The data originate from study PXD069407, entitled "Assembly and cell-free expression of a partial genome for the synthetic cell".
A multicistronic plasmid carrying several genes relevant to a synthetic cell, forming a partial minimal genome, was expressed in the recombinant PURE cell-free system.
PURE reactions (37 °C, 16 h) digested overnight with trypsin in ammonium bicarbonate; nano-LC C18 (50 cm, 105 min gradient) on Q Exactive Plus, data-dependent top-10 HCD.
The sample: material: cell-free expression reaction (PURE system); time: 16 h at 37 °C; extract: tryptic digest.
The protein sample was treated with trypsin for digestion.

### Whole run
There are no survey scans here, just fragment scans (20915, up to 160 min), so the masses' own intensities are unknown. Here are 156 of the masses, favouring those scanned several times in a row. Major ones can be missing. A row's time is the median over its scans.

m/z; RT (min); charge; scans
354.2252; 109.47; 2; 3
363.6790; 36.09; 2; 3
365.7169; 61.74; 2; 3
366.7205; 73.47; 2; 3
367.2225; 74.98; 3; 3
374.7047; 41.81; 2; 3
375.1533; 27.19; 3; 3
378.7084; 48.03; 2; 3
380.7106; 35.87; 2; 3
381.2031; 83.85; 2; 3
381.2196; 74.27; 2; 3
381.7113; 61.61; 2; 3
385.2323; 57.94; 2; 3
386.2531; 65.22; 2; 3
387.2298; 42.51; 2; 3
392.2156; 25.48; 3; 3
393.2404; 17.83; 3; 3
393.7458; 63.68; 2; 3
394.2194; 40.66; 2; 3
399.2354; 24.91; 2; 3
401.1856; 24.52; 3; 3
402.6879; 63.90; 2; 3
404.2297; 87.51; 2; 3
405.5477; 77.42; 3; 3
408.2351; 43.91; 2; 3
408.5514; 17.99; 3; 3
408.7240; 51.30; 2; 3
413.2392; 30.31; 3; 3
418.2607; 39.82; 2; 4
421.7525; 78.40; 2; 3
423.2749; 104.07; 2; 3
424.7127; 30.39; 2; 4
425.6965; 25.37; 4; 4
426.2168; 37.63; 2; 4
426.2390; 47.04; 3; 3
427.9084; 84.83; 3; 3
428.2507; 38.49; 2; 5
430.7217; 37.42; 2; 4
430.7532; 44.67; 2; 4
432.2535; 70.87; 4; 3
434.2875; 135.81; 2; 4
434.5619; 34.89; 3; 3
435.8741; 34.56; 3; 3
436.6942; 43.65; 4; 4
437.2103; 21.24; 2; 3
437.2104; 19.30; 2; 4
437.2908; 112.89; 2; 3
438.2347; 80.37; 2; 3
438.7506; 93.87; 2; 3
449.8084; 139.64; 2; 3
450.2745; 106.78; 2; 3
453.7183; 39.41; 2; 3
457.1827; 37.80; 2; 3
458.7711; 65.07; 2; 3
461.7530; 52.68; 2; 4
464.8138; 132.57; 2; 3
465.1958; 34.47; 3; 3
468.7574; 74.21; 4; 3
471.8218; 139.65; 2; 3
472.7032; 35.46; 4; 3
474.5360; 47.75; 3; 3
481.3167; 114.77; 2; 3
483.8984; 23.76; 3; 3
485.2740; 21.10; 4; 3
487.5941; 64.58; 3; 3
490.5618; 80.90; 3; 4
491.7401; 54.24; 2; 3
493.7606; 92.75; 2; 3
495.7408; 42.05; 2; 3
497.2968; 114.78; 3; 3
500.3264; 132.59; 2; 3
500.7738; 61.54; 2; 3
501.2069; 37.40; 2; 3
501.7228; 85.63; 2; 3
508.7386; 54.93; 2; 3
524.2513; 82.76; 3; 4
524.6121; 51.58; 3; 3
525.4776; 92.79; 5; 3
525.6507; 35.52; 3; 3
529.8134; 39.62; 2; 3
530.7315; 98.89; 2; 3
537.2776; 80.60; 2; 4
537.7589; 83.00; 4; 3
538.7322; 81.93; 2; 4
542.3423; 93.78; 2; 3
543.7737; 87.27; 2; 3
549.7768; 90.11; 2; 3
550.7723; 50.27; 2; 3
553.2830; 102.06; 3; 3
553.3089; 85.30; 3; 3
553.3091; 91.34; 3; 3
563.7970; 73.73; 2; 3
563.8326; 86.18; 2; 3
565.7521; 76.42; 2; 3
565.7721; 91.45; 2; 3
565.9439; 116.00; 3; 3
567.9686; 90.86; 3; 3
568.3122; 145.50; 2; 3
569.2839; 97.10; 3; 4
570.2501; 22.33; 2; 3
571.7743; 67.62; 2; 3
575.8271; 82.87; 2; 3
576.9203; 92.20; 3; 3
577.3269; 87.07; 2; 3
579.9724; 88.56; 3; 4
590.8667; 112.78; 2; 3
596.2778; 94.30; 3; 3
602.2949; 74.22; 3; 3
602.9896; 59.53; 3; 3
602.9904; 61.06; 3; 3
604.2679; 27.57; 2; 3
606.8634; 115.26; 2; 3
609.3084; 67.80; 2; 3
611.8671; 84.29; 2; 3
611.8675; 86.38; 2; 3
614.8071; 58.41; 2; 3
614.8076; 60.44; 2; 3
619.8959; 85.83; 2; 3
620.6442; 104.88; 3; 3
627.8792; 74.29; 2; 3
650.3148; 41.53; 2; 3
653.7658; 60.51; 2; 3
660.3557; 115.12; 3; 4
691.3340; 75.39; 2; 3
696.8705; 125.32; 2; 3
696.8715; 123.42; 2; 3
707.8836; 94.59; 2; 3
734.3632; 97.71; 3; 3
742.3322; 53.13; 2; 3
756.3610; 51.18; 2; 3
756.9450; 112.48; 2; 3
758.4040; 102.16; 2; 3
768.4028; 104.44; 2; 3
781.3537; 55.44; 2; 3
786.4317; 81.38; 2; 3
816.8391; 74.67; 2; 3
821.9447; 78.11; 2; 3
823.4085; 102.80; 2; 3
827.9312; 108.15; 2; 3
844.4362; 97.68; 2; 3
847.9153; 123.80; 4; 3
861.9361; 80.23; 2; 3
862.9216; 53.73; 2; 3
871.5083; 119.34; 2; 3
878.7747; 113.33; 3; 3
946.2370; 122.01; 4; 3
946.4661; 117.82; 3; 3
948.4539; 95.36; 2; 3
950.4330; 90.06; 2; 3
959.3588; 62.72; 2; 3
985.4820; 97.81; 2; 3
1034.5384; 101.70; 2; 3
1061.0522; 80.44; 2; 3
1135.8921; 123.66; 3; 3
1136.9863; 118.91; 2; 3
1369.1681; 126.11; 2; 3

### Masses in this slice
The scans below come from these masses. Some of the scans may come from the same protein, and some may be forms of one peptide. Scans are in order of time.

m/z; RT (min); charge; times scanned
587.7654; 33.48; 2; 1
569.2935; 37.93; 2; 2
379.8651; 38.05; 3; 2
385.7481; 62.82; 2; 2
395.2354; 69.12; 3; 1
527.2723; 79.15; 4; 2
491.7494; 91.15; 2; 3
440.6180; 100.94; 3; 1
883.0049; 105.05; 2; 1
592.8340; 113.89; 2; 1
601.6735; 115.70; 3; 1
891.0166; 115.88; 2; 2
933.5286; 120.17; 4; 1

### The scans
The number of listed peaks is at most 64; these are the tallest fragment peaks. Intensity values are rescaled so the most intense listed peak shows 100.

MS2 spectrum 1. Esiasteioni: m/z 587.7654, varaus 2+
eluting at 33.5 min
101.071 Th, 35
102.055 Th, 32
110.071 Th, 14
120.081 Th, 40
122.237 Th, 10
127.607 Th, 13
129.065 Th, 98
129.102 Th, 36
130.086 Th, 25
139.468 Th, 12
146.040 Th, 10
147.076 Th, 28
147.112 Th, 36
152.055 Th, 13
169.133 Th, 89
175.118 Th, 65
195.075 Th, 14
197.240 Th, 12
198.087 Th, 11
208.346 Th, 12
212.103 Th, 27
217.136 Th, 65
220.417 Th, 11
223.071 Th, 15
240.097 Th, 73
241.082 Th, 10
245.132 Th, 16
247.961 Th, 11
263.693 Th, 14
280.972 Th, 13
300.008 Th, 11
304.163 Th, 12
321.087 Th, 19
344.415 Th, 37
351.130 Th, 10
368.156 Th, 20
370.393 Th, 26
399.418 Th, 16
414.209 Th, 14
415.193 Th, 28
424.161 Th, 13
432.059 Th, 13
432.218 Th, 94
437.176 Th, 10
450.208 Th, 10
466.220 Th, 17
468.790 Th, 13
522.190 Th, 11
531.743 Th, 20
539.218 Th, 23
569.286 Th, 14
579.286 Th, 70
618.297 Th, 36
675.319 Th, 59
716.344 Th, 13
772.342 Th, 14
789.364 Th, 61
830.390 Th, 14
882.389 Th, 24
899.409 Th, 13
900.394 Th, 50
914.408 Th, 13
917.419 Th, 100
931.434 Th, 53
First choice: EQQNGWQER [99%]
Source protein: Cell division protein ZapB (zapB, P0AF38, Escherichia coli)
Annotation:
- 101.071: imm(Q)
- 102.055: a1
- 175.118: y1
- 240.097: b2-H2O
- 241.082: b2-NH3
- 304.163: y2
- 368.156: b3-H2O
- 414.209: y3-H2O
- 415.193: y3-NH3
- 432.218: y3
- 450.208: y7-H2O++
- 539.218: b5-H2O
- 618.297: y4
- 675.319: y5
- 772.342: y6-NH3
- 789.364: y6
- 899.409: y7-H2O
- 900.394: y7-NH3
- 917.419: y7
Looks chimeric with: LMTNHGGGNFK (2+), giving y1 147.112, b2 245.132, y6 579.286, y7 716.344, y8 830.390, b9 882.389, y9 931.434

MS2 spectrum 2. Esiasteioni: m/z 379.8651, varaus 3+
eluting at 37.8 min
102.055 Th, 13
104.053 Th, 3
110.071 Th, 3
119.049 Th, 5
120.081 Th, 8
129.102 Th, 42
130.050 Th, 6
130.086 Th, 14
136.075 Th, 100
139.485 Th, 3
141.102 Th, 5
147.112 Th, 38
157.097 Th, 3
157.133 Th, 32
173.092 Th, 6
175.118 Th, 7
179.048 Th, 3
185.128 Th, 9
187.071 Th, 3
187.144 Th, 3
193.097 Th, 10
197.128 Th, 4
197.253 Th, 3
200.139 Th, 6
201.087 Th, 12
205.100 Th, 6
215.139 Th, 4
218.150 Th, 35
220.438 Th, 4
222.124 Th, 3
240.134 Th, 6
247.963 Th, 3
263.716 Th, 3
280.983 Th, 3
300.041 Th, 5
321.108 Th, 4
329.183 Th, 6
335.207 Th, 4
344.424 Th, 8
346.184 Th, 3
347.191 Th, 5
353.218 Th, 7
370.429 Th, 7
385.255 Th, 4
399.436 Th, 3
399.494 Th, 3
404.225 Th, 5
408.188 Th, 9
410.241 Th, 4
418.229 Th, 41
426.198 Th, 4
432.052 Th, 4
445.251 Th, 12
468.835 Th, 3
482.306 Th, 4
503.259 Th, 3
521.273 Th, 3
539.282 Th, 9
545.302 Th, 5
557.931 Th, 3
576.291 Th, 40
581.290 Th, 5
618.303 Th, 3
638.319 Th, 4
First choice: EKLEGYAEAK [99%]
Source protein: Valine--tRNA ligase (valS, P07118, Escherichia coli)
Annotation:
- 102.055: a1
- 129.102: y1-H2O
- 130.086: y1-NH3
- 136.075: imm(Y)
- 147.112: y1
- 173.092: int(AE-CO)
- 187.071: int(EG)
- 200.139: y2-H2O
- 201.087: int(AE)
- 218.150: y2
- 240.134: b2-H2O
- 329.183: y3-H2O
- 347.191: y3
- 353.218: b3-H2O
- 418.229: y4
- 539.282: b5-H2O
- 581.290: y5
- 638.319: y6

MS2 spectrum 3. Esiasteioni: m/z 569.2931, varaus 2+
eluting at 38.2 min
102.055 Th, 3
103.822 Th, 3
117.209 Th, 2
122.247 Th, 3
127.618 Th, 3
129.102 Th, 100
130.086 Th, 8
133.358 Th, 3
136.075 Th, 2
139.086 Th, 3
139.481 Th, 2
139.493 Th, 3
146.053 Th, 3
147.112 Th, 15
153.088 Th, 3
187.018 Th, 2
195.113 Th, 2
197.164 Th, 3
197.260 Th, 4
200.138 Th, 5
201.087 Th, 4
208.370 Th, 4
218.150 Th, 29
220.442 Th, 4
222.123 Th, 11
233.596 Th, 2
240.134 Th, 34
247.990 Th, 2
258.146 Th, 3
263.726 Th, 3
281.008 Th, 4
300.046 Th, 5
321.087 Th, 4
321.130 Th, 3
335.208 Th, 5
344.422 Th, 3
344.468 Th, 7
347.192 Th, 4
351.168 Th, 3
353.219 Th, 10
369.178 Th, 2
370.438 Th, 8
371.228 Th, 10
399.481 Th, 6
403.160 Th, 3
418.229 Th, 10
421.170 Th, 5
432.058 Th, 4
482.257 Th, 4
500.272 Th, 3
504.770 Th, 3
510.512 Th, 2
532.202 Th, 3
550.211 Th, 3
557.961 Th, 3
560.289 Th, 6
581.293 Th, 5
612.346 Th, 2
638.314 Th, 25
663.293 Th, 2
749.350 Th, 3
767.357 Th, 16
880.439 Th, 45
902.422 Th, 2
Same neutral mass as scan 2, in a different charge state and at about the same time. Recurring here: that scan's y1, y2, y3, y4, y5 and y6.
First choice: EKLEGYAEAK [99%]
Source protein: Valine--tRNA ligase (valS, P07118, Escherichia coli)
Annotation:
- 102.055: a1
- 129.102: y1-H2O
- 130.086: y1-NH3
- 136.075: imm(Y)
- 147.112: y1
- 200.138: y2-H2O
- 201.087: int(AE)
- 218.150: y2
- 240.134: b2-H2O
- 258.146: b2
- 347.192: y3
- 353.219: b3-H2O
- 371.228: b3
- 418.229: y4
- 421.170: int(EGYA)
- 482.257: b4-H2O
- 500.272: b4
- 504.770: y9++
- 560.289: precursor-H2O++
- 581.293: y5
- 638.314: y6
- 749.350: y7-H2O
- 767.357: y7
- 880.439: y8
- 902.422: b8-H2O

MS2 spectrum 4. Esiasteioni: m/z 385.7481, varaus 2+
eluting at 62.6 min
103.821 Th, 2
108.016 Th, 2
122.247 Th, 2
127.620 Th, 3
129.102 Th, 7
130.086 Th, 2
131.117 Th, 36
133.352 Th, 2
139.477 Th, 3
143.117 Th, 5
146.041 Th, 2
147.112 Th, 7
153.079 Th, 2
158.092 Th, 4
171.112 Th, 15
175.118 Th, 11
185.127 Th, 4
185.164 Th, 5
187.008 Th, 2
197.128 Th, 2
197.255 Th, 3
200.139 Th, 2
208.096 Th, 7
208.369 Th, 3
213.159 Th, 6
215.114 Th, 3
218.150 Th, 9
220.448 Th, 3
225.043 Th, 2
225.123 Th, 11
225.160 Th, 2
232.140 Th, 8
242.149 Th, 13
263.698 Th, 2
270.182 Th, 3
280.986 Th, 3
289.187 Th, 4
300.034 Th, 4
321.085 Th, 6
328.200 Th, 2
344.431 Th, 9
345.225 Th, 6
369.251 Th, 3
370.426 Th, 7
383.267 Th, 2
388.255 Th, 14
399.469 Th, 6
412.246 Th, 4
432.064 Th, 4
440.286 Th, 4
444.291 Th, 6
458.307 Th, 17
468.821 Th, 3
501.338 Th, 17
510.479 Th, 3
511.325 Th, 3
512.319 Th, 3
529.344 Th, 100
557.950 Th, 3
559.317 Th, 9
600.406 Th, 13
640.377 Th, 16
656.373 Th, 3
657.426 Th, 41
First choice: LQALLGR [99%]
Source protein: Cell division protein ZapB (zapB, P0AF38, Escherichia coli)
Annotation:
- 158.092: y1-NH3
- 175.118: y1
- 215.114: y2-NH3
- 225.123: b2-NH3
- 232.140: y2
- 242.149: b2
- 328.200: y3-NH3
- 345.225: y3
- 458.307: y4
- 512.319: y5-NH3
- 529.344: y5
- 640.377: y6-NH3
Looks chimeric with: IGVLVAAK (2+), giving y1 147.112, b2 171.112, y2 218.150, b3 270.182, y3 289.187, b4 383.267, y4 388.255, y5 501.338, y6 600.406, y7 657.426

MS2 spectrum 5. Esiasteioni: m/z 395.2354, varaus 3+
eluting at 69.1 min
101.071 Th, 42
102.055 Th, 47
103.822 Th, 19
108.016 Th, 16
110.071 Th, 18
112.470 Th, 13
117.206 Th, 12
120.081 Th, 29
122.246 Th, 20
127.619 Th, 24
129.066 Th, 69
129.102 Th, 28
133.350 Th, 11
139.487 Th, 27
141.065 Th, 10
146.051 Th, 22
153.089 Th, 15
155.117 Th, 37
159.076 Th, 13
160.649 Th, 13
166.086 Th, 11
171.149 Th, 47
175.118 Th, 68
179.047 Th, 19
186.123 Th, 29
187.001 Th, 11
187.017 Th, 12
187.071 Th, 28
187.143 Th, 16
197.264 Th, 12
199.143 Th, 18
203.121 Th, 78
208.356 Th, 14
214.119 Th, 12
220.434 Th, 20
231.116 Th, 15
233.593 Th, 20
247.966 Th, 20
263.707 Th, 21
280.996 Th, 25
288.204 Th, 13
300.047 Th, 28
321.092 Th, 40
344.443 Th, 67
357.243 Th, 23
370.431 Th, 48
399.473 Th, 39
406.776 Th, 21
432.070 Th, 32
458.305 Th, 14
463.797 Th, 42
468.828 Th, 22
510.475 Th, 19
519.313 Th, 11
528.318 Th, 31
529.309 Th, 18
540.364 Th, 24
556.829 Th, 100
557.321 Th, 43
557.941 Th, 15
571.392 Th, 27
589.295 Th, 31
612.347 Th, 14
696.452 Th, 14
First choice: QERLQALLGR [40%]
Source protein: Cell division protein ZapB (zapB, P0AF38, Escherichia coli), if the peptide is right
Annotation:
- 101.071: a1
- 102.055: imm(E)
- 175.118: y1
- 458.305: y4
- 463.797: y8++
- 519.313: y9-H2O++
- 528.318: y9++

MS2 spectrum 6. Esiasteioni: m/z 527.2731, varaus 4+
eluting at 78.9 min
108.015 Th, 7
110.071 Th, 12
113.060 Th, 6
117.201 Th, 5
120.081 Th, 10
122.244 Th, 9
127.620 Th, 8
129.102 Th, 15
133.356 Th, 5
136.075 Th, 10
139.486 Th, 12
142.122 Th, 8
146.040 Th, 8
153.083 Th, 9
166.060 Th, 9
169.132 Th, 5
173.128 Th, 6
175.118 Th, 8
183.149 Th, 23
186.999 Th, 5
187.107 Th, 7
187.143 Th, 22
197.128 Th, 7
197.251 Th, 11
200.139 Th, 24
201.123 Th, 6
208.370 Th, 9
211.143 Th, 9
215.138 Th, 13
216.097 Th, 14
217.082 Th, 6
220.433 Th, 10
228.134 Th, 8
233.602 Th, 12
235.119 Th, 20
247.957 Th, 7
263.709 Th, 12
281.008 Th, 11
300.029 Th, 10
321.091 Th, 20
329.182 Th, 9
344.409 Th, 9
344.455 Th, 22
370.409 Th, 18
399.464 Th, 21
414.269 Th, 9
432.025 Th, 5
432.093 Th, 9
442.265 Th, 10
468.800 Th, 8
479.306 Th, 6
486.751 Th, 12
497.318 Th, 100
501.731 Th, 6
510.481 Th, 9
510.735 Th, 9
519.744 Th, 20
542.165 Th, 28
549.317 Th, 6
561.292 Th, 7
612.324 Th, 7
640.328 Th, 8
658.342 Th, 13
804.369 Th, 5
First choice: no peptide assigned

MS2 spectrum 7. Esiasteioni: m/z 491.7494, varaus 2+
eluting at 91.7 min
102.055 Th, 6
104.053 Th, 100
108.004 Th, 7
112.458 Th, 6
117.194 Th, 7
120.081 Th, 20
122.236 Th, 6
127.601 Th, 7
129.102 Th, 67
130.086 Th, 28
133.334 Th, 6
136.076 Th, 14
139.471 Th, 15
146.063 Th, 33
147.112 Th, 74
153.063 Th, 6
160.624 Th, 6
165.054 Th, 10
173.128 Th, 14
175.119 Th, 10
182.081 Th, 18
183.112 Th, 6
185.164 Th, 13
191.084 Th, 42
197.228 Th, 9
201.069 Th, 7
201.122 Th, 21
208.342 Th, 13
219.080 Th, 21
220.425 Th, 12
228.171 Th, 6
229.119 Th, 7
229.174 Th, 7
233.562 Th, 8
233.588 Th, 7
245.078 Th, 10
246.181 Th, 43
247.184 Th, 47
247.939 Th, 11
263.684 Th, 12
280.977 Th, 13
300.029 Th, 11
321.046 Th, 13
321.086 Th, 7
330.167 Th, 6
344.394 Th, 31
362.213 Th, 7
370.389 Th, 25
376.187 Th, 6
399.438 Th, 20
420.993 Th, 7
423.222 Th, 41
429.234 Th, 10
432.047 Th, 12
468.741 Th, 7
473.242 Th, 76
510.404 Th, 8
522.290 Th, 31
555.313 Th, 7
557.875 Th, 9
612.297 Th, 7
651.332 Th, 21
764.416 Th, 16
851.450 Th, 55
First choice: MSLEVFEK [99%]
Source protein: Cell division protein ZapB (zapB, P0AF38, Escherichia coli)
Annotation:
- 102.055: imm(E)
- 104.053: imm(M)
- 120.081: imm(F)
- 129.102: y1-H2O
- 130.086: y1-NH3
- 147.112: y1
- 191.084: a2
- 201.069: b2-H2O
- 219.080: b2
- 330.167: int(SLE)
- 376.187: int(EVF)
- 423.222: y3
- 429.234: int(SLEV)
- 522.290: y4
- 651.332: y5
- 764.416: y6
- 851.450: y7

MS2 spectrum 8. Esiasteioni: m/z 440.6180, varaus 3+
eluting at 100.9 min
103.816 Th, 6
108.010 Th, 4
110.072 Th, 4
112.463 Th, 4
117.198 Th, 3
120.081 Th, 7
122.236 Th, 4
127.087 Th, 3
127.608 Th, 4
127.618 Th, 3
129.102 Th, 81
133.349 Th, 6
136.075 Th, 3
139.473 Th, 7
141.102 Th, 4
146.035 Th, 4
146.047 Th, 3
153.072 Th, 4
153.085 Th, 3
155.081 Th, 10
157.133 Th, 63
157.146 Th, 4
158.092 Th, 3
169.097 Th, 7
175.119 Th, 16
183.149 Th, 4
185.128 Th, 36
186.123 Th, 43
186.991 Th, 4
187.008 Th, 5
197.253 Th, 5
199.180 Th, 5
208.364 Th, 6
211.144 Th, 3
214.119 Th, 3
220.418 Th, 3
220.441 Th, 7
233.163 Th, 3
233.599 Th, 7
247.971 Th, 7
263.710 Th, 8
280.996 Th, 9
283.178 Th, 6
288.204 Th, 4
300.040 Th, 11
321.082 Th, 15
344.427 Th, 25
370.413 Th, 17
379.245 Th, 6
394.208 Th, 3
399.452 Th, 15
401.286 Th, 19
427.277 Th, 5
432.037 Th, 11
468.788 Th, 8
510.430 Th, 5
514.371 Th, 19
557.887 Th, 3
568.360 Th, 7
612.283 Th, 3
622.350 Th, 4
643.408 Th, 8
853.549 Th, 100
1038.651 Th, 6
First choice: IAPGKPLELLLR [99%]
Source protein: Valine--tRNA ligase (valS, P07118, Escherichia coli)
Annotation:
- 157.133: a2
- 158.092: y1-NH3
- 175.119: y1
- 185.128: b2
- 283.178: int(PGK)
- 288.204: y2
- 379.245: y10+++
- 401.286: y3
- 427.277: y7++
- 514.371: y4
- 568.360: y10++
- 622.350: int(PGKPLE)
- 643.408: y5
- 853.549: y7
- 1038.651: y9

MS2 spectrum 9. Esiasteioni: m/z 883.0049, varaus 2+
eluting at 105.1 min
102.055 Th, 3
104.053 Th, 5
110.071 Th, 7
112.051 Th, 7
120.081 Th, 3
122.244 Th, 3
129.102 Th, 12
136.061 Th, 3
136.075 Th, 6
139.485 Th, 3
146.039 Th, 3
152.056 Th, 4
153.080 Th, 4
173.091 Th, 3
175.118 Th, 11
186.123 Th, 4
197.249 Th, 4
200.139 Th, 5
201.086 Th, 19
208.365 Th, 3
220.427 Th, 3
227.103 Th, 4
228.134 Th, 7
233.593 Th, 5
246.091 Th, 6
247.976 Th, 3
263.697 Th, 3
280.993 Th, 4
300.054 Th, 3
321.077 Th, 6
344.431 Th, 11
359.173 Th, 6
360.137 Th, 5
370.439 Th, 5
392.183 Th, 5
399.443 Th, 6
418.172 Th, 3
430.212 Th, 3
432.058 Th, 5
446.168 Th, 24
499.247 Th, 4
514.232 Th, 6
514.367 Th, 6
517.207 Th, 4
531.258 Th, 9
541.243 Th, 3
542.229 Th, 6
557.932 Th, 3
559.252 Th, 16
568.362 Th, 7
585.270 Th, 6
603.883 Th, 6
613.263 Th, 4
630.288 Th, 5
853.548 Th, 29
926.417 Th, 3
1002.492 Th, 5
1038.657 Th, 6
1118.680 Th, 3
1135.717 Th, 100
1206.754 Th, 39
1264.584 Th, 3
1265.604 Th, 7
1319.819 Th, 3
Compared with scan 8, the neutral mass is about 445.16 Da heavier. The peaks in common include that scan's y1, y4, y7, y9 and y10++. Moved by the same mass: scan 8's b2 to 630.288 (b6 here).
First choice: AEMNIAPGKPLELLLR [99%]
Source protein: Valine--tRNA ligase (valS, P07118, Escherichia coli)
Annotation:
- 102.055: imm(E)
- 104.053: imm(M)
- 173.091: a2
- 175.118: y1
- 186.123: int(GK)
- 200.139: int(NI-CO)
- 201.086: b2
- 228.134: int(NI)
- 246.091: int(MN)
- 359.173: int(MNI)
- 418.172: a4
- 430.212: int(MNIA)
- 446.168: b4
- 514.367: y4
- 531.258: a5
- 541.243: b5-H2O
- 542.229: b5-NH3
- 559.252: b5
- 568.362: y10++
- 603.883: y11++
- 613.263: b6-NH3
- 630.288: b6
- 853.548: y7
- 1038.657: y9
- 1118.680: y10-NH3
- 1135.717: y10
- 1206.754: y11
- 1319.819: y12

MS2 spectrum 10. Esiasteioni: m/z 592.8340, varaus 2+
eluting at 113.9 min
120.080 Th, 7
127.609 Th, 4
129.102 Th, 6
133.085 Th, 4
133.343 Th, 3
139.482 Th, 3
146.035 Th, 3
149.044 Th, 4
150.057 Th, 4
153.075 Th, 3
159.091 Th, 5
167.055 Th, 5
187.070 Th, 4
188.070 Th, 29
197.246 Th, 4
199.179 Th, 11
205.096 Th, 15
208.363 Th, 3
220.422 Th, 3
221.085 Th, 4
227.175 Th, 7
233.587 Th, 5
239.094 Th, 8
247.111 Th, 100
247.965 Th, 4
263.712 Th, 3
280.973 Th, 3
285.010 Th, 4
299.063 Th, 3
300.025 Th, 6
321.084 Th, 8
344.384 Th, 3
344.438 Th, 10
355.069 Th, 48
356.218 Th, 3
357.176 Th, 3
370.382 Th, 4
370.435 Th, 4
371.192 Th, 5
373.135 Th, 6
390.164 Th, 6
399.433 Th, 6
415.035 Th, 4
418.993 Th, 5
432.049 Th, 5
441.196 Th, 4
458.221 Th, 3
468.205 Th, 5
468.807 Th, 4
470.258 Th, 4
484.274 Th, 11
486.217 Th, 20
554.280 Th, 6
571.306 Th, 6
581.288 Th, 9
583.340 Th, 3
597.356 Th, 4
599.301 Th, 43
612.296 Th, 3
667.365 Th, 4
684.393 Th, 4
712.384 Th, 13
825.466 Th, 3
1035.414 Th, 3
First choice: IIDGAELLIPM [99%]
Source protein: Valine--tRNA ligase (valS, P07118, Escherichia coli)
Annotation:
- 150.057: y1
- 199.179: a2
- 227.175: b2
- 247.111: y2
- 356.218: int(ELL)
- 357.176: int(IDGA)
- 371.192: int(GAEL)
- 373.135: int(DGAE)
- 470.258: b5
- 571.306: a6
- 581.288: b6-H2O
- 599.301: b6
- 684.393: a7
- 712.384: b7
- 825.466: b8

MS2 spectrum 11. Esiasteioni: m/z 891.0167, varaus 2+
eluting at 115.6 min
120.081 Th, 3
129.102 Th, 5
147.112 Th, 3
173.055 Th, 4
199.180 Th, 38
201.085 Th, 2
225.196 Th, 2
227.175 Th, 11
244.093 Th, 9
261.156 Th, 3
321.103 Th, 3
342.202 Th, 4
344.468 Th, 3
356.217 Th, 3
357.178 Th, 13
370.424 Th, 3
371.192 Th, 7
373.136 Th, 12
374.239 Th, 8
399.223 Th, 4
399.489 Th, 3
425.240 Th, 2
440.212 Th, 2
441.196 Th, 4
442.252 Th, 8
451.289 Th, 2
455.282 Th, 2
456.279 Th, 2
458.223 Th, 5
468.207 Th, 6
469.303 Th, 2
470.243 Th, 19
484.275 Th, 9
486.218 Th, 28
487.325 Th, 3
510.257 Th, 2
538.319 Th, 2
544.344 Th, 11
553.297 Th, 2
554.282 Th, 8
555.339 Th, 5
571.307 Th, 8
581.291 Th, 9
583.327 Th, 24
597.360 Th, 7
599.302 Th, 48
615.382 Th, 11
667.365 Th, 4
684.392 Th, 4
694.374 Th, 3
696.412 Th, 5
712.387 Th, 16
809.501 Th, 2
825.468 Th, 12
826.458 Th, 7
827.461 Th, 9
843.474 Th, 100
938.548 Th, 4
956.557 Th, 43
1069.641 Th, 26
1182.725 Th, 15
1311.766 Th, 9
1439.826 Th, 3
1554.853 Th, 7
Compared with scan 10, the neutral mass is about 596.37 Da heavier. Recurring here: that scan's b2, b6, b7 and b8. Shifted by that mass: that scan's y2 to 843.474 (y8 here).
First choice: IIDGAELLIPMAGLINK [99%]
Source protein: Valine--tRNA ligase (valS, P07118, Escherichia coli)
Annotation:
- 129.102: y1-H2O
- 147.112: y1
- 173.055: int(DG)
- 199.180: a2
- 201.085: int(AE)
- 227.175: b2
- 244.093: int(DGA)
- 261.156: y2
- 342.202: b3
- 356.217: int(ELL)
- 357.178: int(IDGA)
- 371.192: int(GAEL)
- 373.136: int(DGAE)
- 374.239: y3
- 399.223: b4
- 469.303: int(ELLI)
- 470.243: int(PMAGL)
- 487.325: y4
- 544.344: y5
- 571.307: a6
- 581.291: b6-H2O
- 583.327: int(PMAGLI)
- 599.302: b6
- 615.382: y6
- 684.392: a7
- 694.374: b7-H2O
- 712.387: b7
- 825.468: b8
- 843.474: y8
- 938.548: b9
- 956.557: y9
- 1069.641: y10
- 1182.725: y11
- 1311.766: y12
- 1439.826: y14
- 1554.853: y15

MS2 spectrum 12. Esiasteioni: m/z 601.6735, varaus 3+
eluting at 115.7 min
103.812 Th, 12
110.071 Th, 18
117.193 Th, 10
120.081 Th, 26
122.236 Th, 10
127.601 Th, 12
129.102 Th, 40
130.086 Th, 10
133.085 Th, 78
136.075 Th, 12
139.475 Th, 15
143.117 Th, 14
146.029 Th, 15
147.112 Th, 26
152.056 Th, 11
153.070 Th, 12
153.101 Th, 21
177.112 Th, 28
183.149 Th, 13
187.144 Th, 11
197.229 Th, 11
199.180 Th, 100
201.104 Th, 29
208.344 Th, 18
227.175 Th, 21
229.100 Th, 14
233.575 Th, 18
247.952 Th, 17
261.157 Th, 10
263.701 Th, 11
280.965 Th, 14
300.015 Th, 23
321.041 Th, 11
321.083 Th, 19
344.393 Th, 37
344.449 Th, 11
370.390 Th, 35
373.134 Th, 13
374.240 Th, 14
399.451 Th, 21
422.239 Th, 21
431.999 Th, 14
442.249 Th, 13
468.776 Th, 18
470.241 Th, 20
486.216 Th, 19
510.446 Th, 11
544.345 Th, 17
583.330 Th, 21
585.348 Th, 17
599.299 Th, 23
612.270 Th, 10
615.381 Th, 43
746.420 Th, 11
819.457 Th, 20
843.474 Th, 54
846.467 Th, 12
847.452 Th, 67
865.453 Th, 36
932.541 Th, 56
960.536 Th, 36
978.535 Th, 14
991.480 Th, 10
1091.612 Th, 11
First choice: not identified

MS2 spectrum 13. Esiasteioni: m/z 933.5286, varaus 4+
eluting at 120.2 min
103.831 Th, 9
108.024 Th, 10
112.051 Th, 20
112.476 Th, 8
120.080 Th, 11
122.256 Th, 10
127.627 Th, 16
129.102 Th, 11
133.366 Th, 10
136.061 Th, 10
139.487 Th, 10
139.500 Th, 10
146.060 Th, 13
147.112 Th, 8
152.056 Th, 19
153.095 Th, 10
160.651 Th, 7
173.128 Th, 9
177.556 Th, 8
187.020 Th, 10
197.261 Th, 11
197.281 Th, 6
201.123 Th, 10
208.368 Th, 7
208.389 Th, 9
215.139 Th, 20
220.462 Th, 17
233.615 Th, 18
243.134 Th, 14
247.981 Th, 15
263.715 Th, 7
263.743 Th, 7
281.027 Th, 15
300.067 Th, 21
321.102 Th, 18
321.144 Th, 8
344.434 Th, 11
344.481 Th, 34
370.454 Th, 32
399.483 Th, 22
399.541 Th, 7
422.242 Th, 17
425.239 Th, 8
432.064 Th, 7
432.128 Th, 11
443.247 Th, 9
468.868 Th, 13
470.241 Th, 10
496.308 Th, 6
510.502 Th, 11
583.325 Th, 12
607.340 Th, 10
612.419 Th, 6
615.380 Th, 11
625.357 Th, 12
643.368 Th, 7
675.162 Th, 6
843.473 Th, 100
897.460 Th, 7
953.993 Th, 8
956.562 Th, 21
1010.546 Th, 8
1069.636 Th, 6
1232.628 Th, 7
Compared with scan 11, the neutral mass is about 1950.07 Da heavier. The peaks in common include that scan's y1, y6, y8, y9 and y10.
First choice: LESITVLPADDKGPVSVTKIIDGAELLIPMAGLINK [60%]
Source protein: Valine--tRNA ligase (valS, P07118, Escherichia coli), if the peptide is right
Annotation:
- 129.102: y1-H2O
- 147.112: y1
- 215.139: a2
- 243.134: b2
- 422.242: y8++
- 425.239: b4-H2O
- 443.247: b4
- 470.241: int(PMAGL)
- 583.325: int(PMAGLI)
- 615.380: y6
- 625.357: b6-H2O
- 643.368: b6
- 843.473: y8
- 956.562: y9
- 1069.636: y10

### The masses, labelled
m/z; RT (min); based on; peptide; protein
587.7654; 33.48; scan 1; EQQNGWQER; zapB
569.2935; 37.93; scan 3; EKLEGYAEAK; valS
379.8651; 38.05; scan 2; EKLEGYAEAK; valS
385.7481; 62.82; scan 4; LQALLGR; zapB
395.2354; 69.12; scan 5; QERLQALLGR (only a guess); zapB, if the peptide is right
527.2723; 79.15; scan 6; no label; -
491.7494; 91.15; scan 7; MSLEVFEK; zapB
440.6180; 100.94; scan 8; IAPGKPLELLLR; valS
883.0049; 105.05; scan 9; AEMNIAPGKPLELLLR; valS
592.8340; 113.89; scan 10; IIDGAELLIPM; valS
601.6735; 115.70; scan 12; no label; -
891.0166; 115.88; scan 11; IIDGAELLIPMAGLINK; valS
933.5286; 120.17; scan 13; LESITVLPADDKGPVSVTKIIDGAELLIPMAGLINK (uncertain); valS, if the peptide is right

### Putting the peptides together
- Scans 1, 4 and 7: 3 peptides of Cell division protein ZapB (zapB, P0AF38, Escherichia coli). These scans cover residues 3-10 and 62-77 of its 81 residues. Scan 5 may belong here too.
- Scans 2, 3, 8, 9, 10 and 11: 5 peptides of Valine--tRNA ligase (valS, P07118, Escherichia coli). These scans cover residues 812-827, 869-885 and 929-938 of its 951 residues. Scan 13 may belong here too.